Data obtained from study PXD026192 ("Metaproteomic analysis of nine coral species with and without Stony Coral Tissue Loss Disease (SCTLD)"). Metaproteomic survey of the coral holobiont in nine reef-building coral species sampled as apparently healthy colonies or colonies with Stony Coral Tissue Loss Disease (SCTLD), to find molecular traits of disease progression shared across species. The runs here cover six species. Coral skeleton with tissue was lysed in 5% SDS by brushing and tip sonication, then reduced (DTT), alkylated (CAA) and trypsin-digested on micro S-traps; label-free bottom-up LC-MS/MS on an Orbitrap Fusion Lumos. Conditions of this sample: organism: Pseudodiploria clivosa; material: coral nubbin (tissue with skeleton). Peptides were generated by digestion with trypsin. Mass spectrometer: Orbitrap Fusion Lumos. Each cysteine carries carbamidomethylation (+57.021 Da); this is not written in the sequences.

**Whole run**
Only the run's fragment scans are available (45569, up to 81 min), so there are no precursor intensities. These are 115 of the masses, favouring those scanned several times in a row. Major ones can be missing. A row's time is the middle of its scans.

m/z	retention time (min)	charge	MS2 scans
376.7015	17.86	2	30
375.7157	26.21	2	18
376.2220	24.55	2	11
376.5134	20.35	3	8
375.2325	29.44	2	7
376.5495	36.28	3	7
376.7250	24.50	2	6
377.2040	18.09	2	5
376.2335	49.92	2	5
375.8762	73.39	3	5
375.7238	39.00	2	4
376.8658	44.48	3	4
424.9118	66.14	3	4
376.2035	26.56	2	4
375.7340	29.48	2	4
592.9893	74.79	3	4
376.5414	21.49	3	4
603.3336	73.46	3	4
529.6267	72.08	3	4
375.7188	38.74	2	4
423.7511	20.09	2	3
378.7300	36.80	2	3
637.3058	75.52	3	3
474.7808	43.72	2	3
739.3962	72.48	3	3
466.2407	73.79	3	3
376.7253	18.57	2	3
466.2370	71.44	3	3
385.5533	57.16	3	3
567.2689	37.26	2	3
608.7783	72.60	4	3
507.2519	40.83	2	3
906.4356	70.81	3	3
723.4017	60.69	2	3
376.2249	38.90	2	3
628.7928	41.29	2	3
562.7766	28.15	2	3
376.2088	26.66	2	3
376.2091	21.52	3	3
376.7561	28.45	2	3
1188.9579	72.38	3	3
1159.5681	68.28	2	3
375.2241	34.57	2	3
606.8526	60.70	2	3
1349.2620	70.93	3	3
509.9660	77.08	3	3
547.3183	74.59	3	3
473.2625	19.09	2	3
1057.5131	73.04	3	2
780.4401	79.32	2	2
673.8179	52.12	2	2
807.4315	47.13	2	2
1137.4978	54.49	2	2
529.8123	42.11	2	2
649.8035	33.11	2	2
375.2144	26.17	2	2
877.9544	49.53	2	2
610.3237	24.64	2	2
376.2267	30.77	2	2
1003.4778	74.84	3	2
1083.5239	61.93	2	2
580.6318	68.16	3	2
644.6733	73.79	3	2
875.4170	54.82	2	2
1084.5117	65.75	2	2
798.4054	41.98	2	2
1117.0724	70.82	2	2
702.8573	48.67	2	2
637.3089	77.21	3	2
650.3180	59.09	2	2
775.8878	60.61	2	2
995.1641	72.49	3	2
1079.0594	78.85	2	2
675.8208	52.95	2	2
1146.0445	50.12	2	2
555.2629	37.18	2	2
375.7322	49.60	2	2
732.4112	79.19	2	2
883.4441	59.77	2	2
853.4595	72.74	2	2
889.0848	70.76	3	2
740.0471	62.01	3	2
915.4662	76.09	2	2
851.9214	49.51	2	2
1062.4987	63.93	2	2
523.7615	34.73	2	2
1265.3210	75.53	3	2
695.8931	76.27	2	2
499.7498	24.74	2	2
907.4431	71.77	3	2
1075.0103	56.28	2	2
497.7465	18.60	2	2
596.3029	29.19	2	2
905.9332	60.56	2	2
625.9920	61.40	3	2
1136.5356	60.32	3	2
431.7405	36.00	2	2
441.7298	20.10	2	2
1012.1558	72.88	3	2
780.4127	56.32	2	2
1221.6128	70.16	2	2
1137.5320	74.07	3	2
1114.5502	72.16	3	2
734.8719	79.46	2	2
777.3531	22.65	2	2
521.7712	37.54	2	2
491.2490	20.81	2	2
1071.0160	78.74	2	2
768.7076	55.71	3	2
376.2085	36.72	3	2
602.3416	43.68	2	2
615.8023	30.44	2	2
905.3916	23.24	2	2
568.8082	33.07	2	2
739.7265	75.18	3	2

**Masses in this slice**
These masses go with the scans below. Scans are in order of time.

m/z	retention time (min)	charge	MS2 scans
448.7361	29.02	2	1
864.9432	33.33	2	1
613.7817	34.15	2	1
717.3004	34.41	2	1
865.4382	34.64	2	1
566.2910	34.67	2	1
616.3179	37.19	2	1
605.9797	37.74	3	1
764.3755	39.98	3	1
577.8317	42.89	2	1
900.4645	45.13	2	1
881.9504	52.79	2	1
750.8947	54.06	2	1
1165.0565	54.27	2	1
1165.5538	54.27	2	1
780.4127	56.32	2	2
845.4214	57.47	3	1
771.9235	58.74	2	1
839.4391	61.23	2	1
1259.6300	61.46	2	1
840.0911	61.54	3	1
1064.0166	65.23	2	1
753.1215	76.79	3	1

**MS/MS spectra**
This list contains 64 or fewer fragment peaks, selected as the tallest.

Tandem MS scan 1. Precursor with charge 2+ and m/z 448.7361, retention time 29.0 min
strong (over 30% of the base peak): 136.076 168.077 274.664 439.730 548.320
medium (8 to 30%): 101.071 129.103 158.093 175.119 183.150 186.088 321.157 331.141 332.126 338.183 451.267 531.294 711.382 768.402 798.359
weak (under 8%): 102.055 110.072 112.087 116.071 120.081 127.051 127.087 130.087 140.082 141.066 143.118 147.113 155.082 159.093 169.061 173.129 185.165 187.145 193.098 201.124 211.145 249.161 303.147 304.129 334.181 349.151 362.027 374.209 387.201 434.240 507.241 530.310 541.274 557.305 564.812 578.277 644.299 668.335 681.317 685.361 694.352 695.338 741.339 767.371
Explained peaks: 175.119 is y1 +R | 338.183 is y2 +Y | 451.267 is y3 +L | 548.320 is y4 +P | 274.664 is y4 2+ | 711.382 is y5 +Y | 768.402 is y6 +G | 186.088 is b2 +QG | 349.151 is b3 +Y | 434.240 is y3-NH3 | 530.310 is y4-H2O | 531.294 is y4-NH3 | 694.352 is y5-NH3 | 168.077 is b2-H2O | 169.061 is b2-NH3 | 331.141 is b3-H2O | 332.126 is b3-NH3 | 541.274 is b5-H2O | 101.071 is a1 | 158.093 is a2 | 321.157 is a3 | 439.730 is precursor-H2O 2+ | 183.150 is internal PL-CO | 211.145 is internal PL | 374.209 is internal YPL | 112.087 is immonium R-NH3 | 136.076 is immonium Y
Possible identities:
1. QGYPLYR | 98%

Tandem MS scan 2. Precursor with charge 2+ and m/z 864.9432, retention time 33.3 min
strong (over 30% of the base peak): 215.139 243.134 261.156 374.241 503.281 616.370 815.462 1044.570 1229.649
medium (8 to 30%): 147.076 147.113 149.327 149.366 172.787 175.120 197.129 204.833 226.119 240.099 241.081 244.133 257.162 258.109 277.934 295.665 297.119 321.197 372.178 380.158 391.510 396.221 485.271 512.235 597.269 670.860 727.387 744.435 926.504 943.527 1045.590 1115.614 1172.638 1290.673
Explained peaks: 147.113 is y1 +K | 261.156 is y2 +N | 374.241 is y3 +L | 503.281 is y4 +E | 616.370 is y5 +I | 744.435 is y6 +Q | 815.462 is y7 +A | 943.527 is y8 +Q | 1044.570 is y9 +T | 1115.614 is y10 +A | 1172.638 is y11 +G | 1229.649 is y12 +G | 243.134 is b2 +LE | 372.178 is b3 +E | 244.133 is y2-NH3 | 485.271 is y4-H2O | 926.504 is y8-NH3 | 215.139 is a2 | 240.099 is internal EQ-H2O | 258.109 is internal EQ
Possible identities:
1. LEEQGGATQAQIELNK | 99%

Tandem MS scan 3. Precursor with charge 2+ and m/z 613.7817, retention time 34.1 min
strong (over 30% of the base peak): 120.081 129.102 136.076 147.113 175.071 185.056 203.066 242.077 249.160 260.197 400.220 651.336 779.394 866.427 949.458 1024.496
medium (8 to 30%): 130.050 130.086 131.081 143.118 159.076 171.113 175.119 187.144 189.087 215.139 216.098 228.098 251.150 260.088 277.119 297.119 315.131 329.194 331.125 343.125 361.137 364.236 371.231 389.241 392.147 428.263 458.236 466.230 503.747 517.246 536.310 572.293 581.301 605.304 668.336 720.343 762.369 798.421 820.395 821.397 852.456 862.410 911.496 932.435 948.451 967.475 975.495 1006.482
Explained peaks: 147.113 is y1 +K | 260.197 is y2 +L | 389.241 is y3 +E | 536.310 is y4 +F | 651.336 is y5 +D | 779.394 is y6 +Q | 866.427 is y7 +S | 967.475 is y8 +T | 1024.496 is y9 +G | 203.066 is b2 +DS | 260.088 is b3 +G | 361.137 is b4 +T | 129.102 is y1-H2O | 130.086 is y1-NH3 | 371.231 is y3-H2O | 762.369 is y6-NH3 | 949.458 is y8-H2O | 1006.482 is y9-H2O | 503.747 is y9-H2O 2+ | 185.056 is b2-H2O | 242.077 is b3-H2O | 343.125 is b4-H2O | 175.071 is a2 | 131.081 is internal GT-CO | 159.076 is internal GT | 189.087 is internal TS | 216.098 is internal SQ | 277.119 is internal FE | 331.125 is internal SQD | 392.147 is internal DFE | 120.081 is immonium F
Possible identities:
1. DSGTSQDFELK | 99%

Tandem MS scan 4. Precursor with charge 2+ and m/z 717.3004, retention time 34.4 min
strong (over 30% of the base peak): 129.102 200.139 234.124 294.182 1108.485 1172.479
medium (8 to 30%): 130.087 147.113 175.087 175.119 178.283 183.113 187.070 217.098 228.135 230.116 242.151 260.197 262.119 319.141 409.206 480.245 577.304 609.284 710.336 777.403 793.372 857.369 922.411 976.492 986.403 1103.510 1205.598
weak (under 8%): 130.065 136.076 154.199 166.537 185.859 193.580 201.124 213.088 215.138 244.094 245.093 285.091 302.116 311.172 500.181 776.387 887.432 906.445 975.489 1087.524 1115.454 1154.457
Explained peaks: none
Possible identities: unassigned

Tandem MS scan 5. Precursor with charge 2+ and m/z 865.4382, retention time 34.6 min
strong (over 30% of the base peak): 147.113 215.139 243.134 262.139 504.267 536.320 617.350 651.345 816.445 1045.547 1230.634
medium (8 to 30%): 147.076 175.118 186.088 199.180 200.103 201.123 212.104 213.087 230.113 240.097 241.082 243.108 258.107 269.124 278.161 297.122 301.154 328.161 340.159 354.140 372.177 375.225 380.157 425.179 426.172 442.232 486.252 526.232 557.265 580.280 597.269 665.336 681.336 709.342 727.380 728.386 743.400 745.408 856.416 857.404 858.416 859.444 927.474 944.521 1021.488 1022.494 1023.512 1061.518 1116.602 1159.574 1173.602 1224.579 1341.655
Relative to scan 2, this peptide measures about 0.99 Da heavier. The peaks in common include scan 2's b2, b3 and y1. Moved by the same mass: scan 2's y2 to 262.139, y3 to 375.225, y4 to 504.267, y5 to 617.350, y6 to 745.408.
Explained peaks: 147.113 is y1 +K | 262.139 is y2 +N[+0.9840] | 375.225 is y3 +L | 504.267 is y4 +E | 617.350 is y5 +I | 745.408 is y6 +Q | 816.445 is y7 +A | 1045.547 is y9 +TQ | 1116.602 is y10 +A | 1173.602 is y11 +G | 1230.634 is y12 +G | 243.134 is b2 +LE | 372.177 is b3 +E | 486.252 is y4-H2O | 728.386 is y6-NH3 | 927.474 is y8-NH3 | 1341.655 is y13-NH3 | 215.139 is a2 | 186.088 is internal QG | 200.103 is internal QA | 212.104 is internal TQ-H2O | 230.113 is internal TQ | 240.097 is internal EQ-H2O | 243.108 is internal QGG | 258.107 is internal EQ | 328.161 is internal QAQ | 442.232 is internal AQIE
Possible identities:
1. LEEQGGATQAQIELN[+0.9840]K | 99%

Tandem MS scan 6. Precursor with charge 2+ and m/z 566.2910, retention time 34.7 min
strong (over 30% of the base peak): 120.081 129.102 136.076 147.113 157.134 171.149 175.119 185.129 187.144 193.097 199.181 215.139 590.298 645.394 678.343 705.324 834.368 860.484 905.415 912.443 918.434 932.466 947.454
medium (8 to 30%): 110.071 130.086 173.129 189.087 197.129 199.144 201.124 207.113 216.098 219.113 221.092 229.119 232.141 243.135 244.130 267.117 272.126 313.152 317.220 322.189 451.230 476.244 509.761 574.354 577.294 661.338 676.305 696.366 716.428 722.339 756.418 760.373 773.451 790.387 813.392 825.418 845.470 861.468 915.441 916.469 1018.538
Explained peaks: none
Possible identities: not identified

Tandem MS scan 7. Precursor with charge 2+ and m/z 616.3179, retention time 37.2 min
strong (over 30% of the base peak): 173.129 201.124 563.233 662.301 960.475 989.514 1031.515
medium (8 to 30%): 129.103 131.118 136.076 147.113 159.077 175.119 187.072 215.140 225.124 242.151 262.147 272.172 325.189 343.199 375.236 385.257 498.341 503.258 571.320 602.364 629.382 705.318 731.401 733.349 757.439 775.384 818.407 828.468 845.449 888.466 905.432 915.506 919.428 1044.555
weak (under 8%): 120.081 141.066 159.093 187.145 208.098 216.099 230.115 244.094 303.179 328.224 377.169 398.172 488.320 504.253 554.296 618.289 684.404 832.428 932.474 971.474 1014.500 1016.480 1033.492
Explained peaks: 175.119 is y1 +R | 375.236 is y3 +LS | 488.320 is y4 +I | 602.364 is y5 +N | 731.401 is y6 +E | 845.449 is y7 +N | 960.475 is y8 +D | 1031.515 is y9 +A | 201.124 is b2 +SL | 173.129 is a2
Possible identities:
1. SLADNENILSR | 99%

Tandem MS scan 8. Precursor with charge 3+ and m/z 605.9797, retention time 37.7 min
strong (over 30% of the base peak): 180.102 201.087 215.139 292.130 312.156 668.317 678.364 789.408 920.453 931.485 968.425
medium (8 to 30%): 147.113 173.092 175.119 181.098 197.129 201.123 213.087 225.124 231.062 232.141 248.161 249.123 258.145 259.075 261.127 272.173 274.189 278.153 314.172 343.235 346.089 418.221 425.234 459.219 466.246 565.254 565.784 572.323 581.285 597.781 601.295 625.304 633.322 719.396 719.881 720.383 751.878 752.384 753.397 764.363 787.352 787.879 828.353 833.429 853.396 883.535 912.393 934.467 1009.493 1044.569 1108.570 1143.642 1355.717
Explained peaks: 147.113 is y1 +K | 248.161 is y2 +T | 931.485 is y8 | 466.246 is y8 2+ | 1044.569 is y9 +L | 1143.642 is y10 +V | 572.323 is y10 2+ | 1355.717 is y12 +PD | 678.364 is y12 2+ | 751.878 is y13 2+ +M[+15.9949] | 201.087 is b2 +AE | 314.172 is b3 +L | 719.881 is y13-CH4SO 2+ | 173.092 is a2 | 312.156 is internal PDV | 720.383 is y13-CH4SO 2+ isotope | 752.384 is y13 2+ isotope
Possible identities:
1. AELM[+15.9949]PDVLPDRSEVTK | 99%

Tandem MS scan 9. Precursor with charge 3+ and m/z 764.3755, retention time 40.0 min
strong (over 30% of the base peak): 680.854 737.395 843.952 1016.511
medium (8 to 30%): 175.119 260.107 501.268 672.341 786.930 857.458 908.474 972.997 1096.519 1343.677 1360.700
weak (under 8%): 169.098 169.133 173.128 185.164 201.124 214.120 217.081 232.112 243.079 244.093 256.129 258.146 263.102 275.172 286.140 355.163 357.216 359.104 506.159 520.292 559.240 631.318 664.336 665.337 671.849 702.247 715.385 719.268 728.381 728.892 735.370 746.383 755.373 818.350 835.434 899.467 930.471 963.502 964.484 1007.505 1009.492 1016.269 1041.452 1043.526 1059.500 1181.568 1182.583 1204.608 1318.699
Explained peaks: 175.119 is y1 +R | 520.292 is y4 +PFT | 1360.700 is y12 | 680.854 is y12 2+ | 737.395 is y13 2+ +I | 786.930 is y14 2+ +V | 843.952 is y15 2+ +N | 908.474 is y16 2+ +E | 972.997 is y17 2+ +E | 1016.511 is y18 2+ +S | 1096.519 is y19 2+ +C | 260.107 is b2 +VC | 719.268 is b6 | 857.458 is y7-NH3 | 1343.677 is y12-NH3 | 671.849 is y12-H2O 2+ | 672.341 is y12-NH3 2+ | 835.434 is y15-NH3 2+ | 899.467 is y16-H2O 2+ | 964.484 is y17-NH3 2+ | 1007.505 is y18-H2O 2+ | 702.247 is b6-NH3 | 232.112 is a2 | 214.120 is internal NV | 217.081 is internal SE | 244.093 is internal EN | 506.159 is internal CSEE
Possible identities:
1. VCSEENVIPSSTNPTRPFTR | 99%

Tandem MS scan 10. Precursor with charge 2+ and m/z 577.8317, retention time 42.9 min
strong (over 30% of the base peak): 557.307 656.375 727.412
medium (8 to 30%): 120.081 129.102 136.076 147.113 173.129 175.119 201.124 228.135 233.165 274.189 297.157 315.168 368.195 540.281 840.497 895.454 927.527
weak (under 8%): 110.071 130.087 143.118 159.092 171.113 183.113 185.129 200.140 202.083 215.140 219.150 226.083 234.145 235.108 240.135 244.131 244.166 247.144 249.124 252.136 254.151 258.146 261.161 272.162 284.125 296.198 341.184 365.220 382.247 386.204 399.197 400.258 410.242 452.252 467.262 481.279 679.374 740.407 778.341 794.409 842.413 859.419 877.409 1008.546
Explained peaks: 175.119 is y1 +R | 274.189 is y2 +V | 557.307 is y5 +PGE | 656.375 is y6 +V | 727.412 is y7 +A | 840.497 is y8 +I | 927.527 is y9 +S | 228.135 is b3 +GGL | 315.168 is b4 +S | 386.204 is y3-NH3 | 540.281 is y5-NH3 | 297.157 is b4-H2O | 410.242 is b5-H2O | 481.279 is b6-H2O | 200.140 is a3 | 143.118 is internal GL-CO | 171.113 is internal GL | 173.129 is internal LS-CO | 183.113 is internal LS-H2O | 185.129 is internal IA | 201.124 is internal LS | 240.135 is internal GLS-H2O | 254.151 is internal VPG | 258.146 is internal GLS | 272.162 is internal SIA | 284.125 is internal PGE
Possible identities:
1. GGLSIAVPGEVR | 99%

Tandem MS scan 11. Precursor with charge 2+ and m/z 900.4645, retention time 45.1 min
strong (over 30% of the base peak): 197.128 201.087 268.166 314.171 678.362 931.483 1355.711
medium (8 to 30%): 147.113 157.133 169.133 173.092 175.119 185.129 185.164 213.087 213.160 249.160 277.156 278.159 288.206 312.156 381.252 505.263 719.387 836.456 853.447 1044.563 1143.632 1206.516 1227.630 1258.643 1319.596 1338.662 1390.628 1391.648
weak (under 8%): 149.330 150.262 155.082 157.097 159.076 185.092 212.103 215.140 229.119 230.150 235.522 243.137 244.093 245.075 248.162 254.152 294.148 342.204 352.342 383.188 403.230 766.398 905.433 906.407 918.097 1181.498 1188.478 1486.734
Compared with scan 8, the neutral mass is about 16.00 Da lighter. Shared peaks include scan 8's b3, y1, y2, y8, y9, y10, y12 and y12 2+.
Explained peaks: 147.113 is y1 +K | 248.162 is y2 +T | 931.483 is y8 | 1044.563 is y9 +L | 1143.632 is y10 +V | 1258.643 is y11 +D | 1355.711 is y12 +P | 678.362 is y12 2+ | 1486.734 is y13 +M | 201.087 is b2 +AE | 314.171 is b3 +L | 230.150 is y2-H2O | 173.092 is a2 | 185.092 is internal PD-CO | 185.164 is internal VL-CO | 213.087 is internal PD | 213.160 is internal VL | 229.119 is internal EV | 312.156 is internal PDV
Possible identities:
1. AELMPDVLPDRSEVTK | 99%

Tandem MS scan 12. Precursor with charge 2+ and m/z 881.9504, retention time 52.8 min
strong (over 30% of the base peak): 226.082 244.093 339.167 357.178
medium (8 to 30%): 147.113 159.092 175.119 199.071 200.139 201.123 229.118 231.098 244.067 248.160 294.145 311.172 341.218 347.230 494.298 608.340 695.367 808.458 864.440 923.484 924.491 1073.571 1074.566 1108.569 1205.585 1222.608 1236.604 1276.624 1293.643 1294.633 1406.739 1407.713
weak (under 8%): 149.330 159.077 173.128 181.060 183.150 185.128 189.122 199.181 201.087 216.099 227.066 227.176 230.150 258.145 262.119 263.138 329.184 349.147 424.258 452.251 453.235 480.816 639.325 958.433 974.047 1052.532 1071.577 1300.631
Explained peaks: 147.113 is y1 +K | 248.160 is y2 +T | 347.230 is y3 +V | 494.298 is y4 +F | 608.340 is y5 +N | 695.367 is y6 +S | 808.458 is y7 +L | 923.484 is y8 +D | 1108.569 is y10 +GQ | 1222.608 is y11 +N | 1293.643 is y12 +A | 1406.739 is y13 +L | 244.093 is b2 +EN | 357.178 is b3 +L | 230.150 is y2-H2O | 1205.585 is y11-NH3 | 1276.624 is y12-NH3 | 226.082 is b2-H2O | 227.066 is b2-NH3 | 339.167 is b3-H2O | 452.251 is b4-H2O | 453.235 is b4-NH3 | 216.099 is a2 | 329.184 is a3 | 173.128 is internal LS-CO | 185.128 is internal LA | 199.181 is internal LL-CO | 201.123 is internal LS | 227.176 is internal LL | 229.118 is internal DL | 262.119 is internal NF | 341.218 is internal NLL | 924.491 is y8 isotope
Possible identities:
1. ENLLANGQDLSNFVTK | 99%

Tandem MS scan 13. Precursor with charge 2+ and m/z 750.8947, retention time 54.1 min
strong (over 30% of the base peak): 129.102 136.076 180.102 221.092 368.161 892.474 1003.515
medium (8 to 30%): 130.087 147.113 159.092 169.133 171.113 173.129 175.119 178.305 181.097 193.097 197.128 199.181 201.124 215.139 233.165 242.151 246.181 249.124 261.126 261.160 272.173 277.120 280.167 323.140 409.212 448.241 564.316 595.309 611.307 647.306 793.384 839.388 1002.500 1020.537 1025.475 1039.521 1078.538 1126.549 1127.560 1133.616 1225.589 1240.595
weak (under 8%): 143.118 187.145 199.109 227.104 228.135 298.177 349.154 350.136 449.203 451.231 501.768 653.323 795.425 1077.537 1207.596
Explained peaks: 147.113 is y1 +K | 246.181 is y2 +V | 448.241 is y4 +SD | 595.309 is y5 +F | 795.425 is y7 +TV | 892.474 is y8 +P | 1020.537 is y9 +Q | 1133.616 is y10 +L | 221.092 is b2 +GY | 368.161 is b3 +F | 129.102 is y1-H2O | 130.087 is y1-NH3 | 1003.515 is y9-NH3 | 501.768 is y9-H2O 2+ | 193.097 is a2 | 171.113 is internal PT-CO | 173.129 is internal TV-CO | 181.097 is internal PT-H2O | 199.109 is internal PT | 201.124 is internal TV | 233.165 is internal FL-CO | 242.151 is internal LQ | 261.160 is internal FL | 280.167 is internal PTV-H2O | 298.177 is internal PTV | 350.136 is internal FSD | 449.203 is internal VFSD | 647.306 is internal PTVFSD | 136.076 is immonium Y
Possible identities:
1. GYFLQPTVFSDVK | 99%

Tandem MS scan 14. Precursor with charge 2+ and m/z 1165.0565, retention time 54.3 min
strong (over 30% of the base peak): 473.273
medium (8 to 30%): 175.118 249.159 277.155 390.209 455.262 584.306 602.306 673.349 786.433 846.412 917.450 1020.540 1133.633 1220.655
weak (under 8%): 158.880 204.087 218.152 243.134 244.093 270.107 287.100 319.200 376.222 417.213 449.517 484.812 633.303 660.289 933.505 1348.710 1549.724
Explained peaks: 218.152 is y2 +AK | 319.200 is y3 +T | 376.222 is y4 +G | 473.273 is y5 +P | 602.306 is y6 +E | 673.349 is y7 +A | 786.433 is y8 +L | 933.505 is y9 +F | 1020.540 is y10 +S | 1133.633 is y11 +I | 1220.655 is y12 +S | 1348.710 is y13 +Q | 277.155 is b2 +YI | 455.262 is y5-H2O | 584.306 is y6-H2O | 846.412 is y17-NH3 2+ | 417.213 is b4-H2O | 660.289 is b7-H2O | 249.159 is a2 | 244.093 is internal DQ
Possible identities:
1. YIGTEGGGMDQSISFLAEPGTAK | 99%

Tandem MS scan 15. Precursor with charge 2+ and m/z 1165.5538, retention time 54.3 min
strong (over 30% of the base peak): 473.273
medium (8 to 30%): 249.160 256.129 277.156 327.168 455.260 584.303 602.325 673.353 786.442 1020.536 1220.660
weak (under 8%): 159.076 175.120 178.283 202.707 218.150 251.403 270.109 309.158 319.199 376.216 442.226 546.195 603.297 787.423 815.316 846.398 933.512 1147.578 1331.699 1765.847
Explained peaks: 218.150 is y2 +AK | 319.199 is y3 +T | 376.216 is y4 +G | 473.273 is y5 +P | 602.325 is y6 +E | 673.353 is y7 +A | 786.442 is y8 +L | 933.512 is y9 +F | 1020.536 is y10 +S | 1220.660 is y12 +SI | 1765.847 is y18 | 277.156 is b2 +YI | 455.260 is y5-H2O | 584.303 is y6-H2O | 1331.699 is y13-NH3 | 846.398 is y17-NH3 2+ | 249.160 is a2 | 159.076 is internal GT | 256.129 is internal PGT | 327.168 is internal PGTA
Possible identities:
1. YIGTEGGGMDQSISFLAEPGTAK isolated at M+1 | 98%

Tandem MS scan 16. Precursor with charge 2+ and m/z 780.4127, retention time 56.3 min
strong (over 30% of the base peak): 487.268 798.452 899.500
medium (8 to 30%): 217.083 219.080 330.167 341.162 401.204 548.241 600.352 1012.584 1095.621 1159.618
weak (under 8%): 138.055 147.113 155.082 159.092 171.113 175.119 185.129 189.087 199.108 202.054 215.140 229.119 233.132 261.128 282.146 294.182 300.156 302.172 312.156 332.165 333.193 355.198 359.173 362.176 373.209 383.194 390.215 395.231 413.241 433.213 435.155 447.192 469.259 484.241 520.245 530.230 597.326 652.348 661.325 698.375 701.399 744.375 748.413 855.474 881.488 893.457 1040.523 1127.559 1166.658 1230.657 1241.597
Explained peaks: 147.113 is y1 +K | 333.193 is y2 +W | 390.215 is y3 +G | 487.268 is y4 +P | 600.352 is y5 +I | 701.399 is y6 +T | 798.452 is y7 +P | 899.500 is y8 +T | 1012.584 is y9 +I | 1159.618 is y10 +M[+15.9949] | 1230.657 is y11 +A | 217.083 is b2 +TN[+0.9840] | 330.167 is b3 +L | 401.204 is b4 +A | 548.241 is b5 +M[+15.9949] | 661.325 is b6 +I | 469.259 is y4-H2O | 881.488 is y8-H2O | 1095.621 is y10-CH4SO | 1166.658 is y11-CH4SO | 312.156 is b3-H2O | 383.194 is b4-H2O | 484.241 is b5-CH4SO | 530.230 is b5-H2O | 597.326 is b6-CH4SO | 698.375 is b7-CH4SO | 189.087 is a2 | 302.172 is a3 | 373.209 is a4 | 520.245 is a5 | 748.413 is precursor-CH4SO 2+ | 155.082 is internal PG | 171.113 is internal TP-CO | 185.129 is internal LA | 199.108 is internal TP | 215.140 is internal IT | 219.080 is internal AM[+15.9949] | 229.119 is internal N[+0.9840]L | 233.132 is internal M[+15.9949]I-CO | 261.128 is internal M[+15.9949]I | 300.156 is internal N[+0.9840]LA | 332.165 is internal LAM[+15.9949] | 341.162 is internal PGW | 362.176 is internal M[+15.9949]IT | 413.241 is internal ITPT | 433.213 is internal AM[+15.9949]IT | 447.192 is internal N[+0.9840]LAM[+15.9949] | 652.348 is internal PTIPGW | 159.092 is immonium W
Possible identities:
1. TN[+0.9840]LAM[+15.9949]ITPTIPGWK | 98%

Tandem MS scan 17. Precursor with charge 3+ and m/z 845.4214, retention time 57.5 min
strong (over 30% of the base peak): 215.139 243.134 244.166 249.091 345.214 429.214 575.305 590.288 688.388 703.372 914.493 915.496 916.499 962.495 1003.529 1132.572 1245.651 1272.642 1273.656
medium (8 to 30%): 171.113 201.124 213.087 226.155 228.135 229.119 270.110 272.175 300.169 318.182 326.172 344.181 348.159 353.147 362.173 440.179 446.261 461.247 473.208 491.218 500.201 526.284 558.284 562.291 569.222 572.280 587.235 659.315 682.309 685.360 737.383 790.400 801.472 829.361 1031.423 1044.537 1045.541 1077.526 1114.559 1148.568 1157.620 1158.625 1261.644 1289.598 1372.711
Explained peaks: 244.166 is y2 +PK | 916.499 is y8 | 1003.529 is y9 +S | 1132.572 is y10 +E | 1245.651 is y11 +L | 243.134 is b2 +LE | 344.181 is b3 +T | 491.218 is b4 +M[+15.9949] | 590.288 is b5 +V | 703.372 is b6 +I | 790.400 is b7 +S | 1289.598 is b12 | 226.155 is y2-H2O | 1114.559 is y10-H2O | 558.284 is y10-NH3 2+ | 326.172 is b3-H2O | 473.208 is b4-H2O | 526.284 is b5-CH4SO | 572.280 is b5-H2O | 685.360 is b6-H2O | 215.139 is a2 | 562.291 is a5 | 270.110 is internal PDG | 348.159 is internal TM[+15.9949]V | 500.201 is internal PDGTE
Possible identities:
1. LETM[+15.9949]VISPDGTELESEIIETSPK | 98%

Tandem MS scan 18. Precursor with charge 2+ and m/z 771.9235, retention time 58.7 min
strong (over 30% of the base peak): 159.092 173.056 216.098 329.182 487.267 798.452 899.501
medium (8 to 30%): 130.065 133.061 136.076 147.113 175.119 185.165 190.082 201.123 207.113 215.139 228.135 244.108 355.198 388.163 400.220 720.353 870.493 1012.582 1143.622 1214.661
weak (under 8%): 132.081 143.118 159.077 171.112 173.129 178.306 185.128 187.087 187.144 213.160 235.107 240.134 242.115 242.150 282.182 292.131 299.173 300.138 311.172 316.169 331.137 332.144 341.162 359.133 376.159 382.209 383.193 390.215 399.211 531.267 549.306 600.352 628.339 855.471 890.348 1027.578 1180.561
Compared with scan 16, the neutral mass is about 16.98 Da lighter. The peaks in common include scan 16's y1, y3, y4, y5, y7, y8 and y9.
Explained peaks: 147.113 is y1 +K | 390.215 is y3 +GW | 487.267 is y4 +P | 600.352 is y5 +I | 798.452 is y7 +PT | 899.501 is y8 +T | 1012.582 is y9 +I | 1143.622 is y10 +M | 1214.661 is y11 +A | 216.098 is b2 +TN | 329.182 is b3 +L | 400.220 is b4 +A | 316.169 is y2-NH3 | 311.172 is b3-H2O | 382.209 is b4-H2O | 383.193 is b4-NH3 | 185.128 is internal LA | 187.144 is internal IT-CO | 215.139 is internal IT | 228.135 is internal NL | 244.108 is internal GW | 299.173 is internal NLA | 341.162 is internal PGW | 159.092 is immonium W
Possible identities:
1. TNLAMITPTIPGWK | 99%

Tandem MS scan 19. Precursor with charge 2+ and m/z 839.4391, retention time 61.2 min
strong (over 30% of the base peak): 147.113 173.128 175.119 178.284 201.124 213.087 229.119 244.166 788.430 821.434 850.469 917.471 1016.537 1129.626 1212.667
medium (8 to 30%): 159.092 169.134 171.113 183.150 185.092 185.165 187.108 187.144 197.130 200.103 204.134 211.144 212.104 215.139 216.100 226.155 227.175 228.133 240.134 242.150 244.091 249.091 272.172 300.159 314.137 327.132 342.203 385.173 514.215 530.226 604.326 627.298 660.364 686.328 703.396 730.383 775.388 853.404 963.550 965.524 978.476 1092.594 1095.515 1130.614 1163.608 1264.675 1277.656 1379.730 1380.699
Explained peaks: 175.119 is y1 +R | 660.364 is y6 | 788.430 is y7 +Q | 917.471 is y8 +E | 1016.537 is y9 +V | 1129.626 is y10 +I | 229.119 is b2 +DL | 300.159 is b3 +A | 1212.667 is y11-CH4SO | 530.226 is b5-H2O | 201.124 is a2 | 342.203 is internal IVE
Possible identities:
1. DLATM[+15.9949]IVEQGSILDR isolated at M+1 | 99%

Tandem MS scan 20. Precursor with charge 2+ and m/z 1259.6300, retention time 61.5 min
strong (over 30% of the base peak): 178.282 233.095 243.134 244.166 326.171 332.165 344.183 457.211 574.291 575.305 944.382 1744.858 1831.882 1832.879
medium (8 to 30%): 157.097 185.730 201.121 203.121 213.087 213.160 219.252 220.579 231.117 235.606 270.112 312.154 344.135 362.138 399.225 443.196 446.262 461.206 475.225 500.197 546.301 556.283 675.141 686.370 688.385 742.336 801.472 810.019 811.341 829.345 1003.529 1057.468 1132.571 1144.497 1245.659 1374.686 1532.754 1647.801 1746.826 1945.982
Compared with scan 17, the neutral mass is about 16.00 Da lighter. The peaks in common include scan 17's b2, b3, y2, y9, y10 and y11. Moved by the same mass: that scan's b4 to 475.225, b5 to 574.291.
Explained peaks: 244.166 is y2 +PK | 1003.529 is y9 | 1132.571 is y10 +E | 1245.659 is y11 +L | 1374.686 is y12 +E | 1532.754 is y14 +GT | 1647.801 is y15 +D | 1744.858 is y16 +P | 1831.882 is y17 +S | 243.134 is b2 +LE | 344.183 is b3 +T | 475.225 is b4 +M | 574.291 is b5 +V | 326.171 is b3-H2O | 457.211 is b4-H2O | 556.283 is b5-H2O | 203.121 is internal MV-CO | 213.087 is internal PD | 213.160 is internal VI | 231.117 is internal MV | 233.095 is internal TM | 332.165 is internal TMV | 362.138 is internal ETM | 461.206 is internal ETMV | 500.197 is internal PDGTE | 1832.879 is y17 isotope
Possible identities:
1. LETMVISPDGTELESEIIETSPK | 99%

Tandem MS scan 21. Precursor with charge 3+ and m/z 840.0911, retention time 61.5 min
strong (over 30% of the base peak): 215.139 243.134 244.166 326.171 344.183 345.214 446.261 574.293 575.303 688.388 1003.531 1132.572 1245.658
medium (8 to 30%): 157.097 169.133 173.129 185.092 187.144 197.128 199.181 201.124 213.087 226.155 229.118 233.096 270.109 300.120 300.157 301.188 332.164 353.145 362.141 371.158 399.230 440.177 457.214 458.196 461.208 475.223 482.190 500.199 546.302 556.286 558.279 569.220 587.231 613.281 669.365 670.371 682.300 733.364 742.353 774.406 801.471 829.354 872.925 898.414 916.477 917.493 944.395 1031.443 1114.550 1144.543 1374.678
Same neutral mass as scan 20, at another charge and at about the same time. Recurring here: scan 20's b2, b3, b4, b5, y2, y9, y10 and y11.
Explained peaks: 244.166 is y2 +PK | 1003.531 is y9 | 1132.572 is y10 +E | 1245.658 is y11 +L | 872.925 is y16 2+ | 243.134 is b2 +LE | 344.183 is b3 +T | 475.223 is b4 +M | 574.293 is b5 +V | 774.406 is b7 +IS | 1144.543 is b11 | 226.155 is y2-H2O | 157.097 is y3-H2O 2+ | 1114.550 is y10-H2O | 558.279 is y10-NH3 2+ | 326.171 is b3-H2O | 457.214 is b4-H2O | 556.286 is b5-H2O | 669.365 is b6-H2O | 215.139 is a2 | 173.129 is internal IS-CO | 185.092 is internal SP | 201.124 is internal IS | 213.087 is internal PD | 233.096 is internal TM | 270.109 is internal PDG | 300.120 is internal SPD | 332.164 is internal TMV | 371.158 is internal PDGT | 461.208 is internal ETMV | 500.199 is internal PDGTE | 613.281 is internal PDGTEL
Possible identities:
1. LETMVISPDGTELESEIIETSPK | 90%

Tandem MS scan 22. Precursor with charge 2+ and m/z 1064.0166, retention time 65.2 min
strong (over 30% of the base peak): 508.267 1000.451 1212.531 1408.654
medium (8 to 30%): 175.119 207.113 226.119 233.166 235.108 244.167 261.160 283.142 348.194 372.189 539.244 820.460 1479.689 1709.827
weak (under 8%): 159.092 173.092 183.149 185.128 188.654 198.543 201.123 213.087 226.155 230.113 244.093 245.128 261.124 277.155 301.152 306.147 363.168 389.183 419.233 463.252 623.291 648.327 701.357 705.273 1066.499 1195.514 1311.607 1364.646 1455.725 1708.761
Explained peaks: 175.119 is y1 +R | 508.267 is y3 +FW | 623.291 is y4 +D | 1000.451 is y7 +TFE | 1212.531 is y9 +PD | 1311.607 is y10 +V | 1408.654 is y11 +P | 1479.689 is y12 +A | 235.108 is b2 +AY | 348.194 is b3 +I | 419.233 is b4 +A | 1195.514 is y9-NH3 | 701.357 is b7-H2O | 207.113 is a2 | 173.092 is internal AT | 185.128 is internal IA | 213.087 is internal PD | 230.113 is internal TQ | 277.155 is internal YI | 283.142 is internal ATQ-H2O | 301.152 is internal ATQ | 372.189 is internal ATQA | 705.273 is internal PDTFED | 159.092 is immonium W
Possible identities:
1. AYIATQAPVPDTFEDFWR | 99%

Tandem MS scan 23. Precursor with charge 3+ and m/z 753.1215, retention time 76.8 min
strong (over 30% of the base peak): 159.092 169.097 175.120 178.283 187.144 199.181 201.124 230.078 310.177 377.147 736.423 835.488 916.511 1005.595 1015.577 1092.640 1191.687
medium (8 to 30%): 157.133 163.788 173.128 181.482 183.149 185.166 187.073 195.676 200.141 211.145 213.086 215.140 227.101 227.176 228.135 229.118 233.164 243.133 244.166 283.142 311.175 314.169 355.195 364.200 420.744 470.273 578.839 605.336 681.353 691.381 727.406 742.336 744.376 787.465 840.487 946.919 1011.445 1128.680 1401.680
Explained peaks: 736.423 is y6 | 835.488 is y7 +V | 1005.595 is y9 +LG | 201.124 is b2 +LS | 200.141 is y2-H2O | 173.128 is a2
Possible identities:
1. LSILLEQVN[+0.9840]KLLGVPQHRAK | 30%
2. LSILLEQVNKLLGVPQHRAK isolated at M+1 | 15%
3. LSILLEQ[+0.9840]VNKLLGVPQHRAK | 10%
4. another sequence or form | 45%
A deamidated peptide is hard to tell from a heavier isotope of the unmodified one.

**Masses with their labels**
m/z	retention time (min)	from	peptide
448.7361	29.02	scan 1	QGYPLYR
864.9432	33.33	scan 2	LEEQGGATQAQIELNK
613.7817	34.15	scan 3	DSGTSQDFELK
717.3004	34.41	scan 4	unlabelled
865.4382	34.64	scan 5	LEEQGGATQAQIELN[+0.9840]K
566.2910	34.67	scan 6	unlabelled
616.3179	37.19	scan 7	SLADNENILSR
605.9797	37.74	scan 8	AELM[+15.9949]PDVLPDRSEVTK
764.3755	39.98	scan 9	VCSEENVIPSSTNPTRPFTR
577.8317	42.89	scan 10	GGLSIAVPGEVR
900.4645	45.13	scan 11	AELMPDVLPDRSEVTK
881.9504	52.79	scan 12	ENLLANGQDLSNFVTK
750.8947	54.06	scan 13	GYFLQPTVFSDVK
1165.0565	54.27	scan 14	YIGTEGGGMDQSISFLAEPGTAK
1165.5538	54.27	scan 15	YIGTEGGGMDQSISFLAEPGTAK isolated at M+1
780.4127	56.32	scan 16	TN[+0.9840]LAM[+15.9949]ITPTIPGWK
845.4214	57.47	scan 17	LETM[+15.9949]VISPDGTELESEIIETSPK
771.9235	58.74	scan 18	TNLAMITPTIPGWK
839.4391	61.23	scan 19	DLATM[+15.9949]IVEQGSILDR isolated at M+1
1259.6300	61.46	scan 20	LETMVISPDGTELESEIIETSPK
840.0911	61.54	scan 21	LETMVISPDGTELESEIIETSPK
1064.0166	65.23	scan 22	AYIATQAPVPDTFEDFWR
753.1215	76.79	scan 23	LSILLEQVN[+0.9840]KLLGVPQHRAK (only a guess)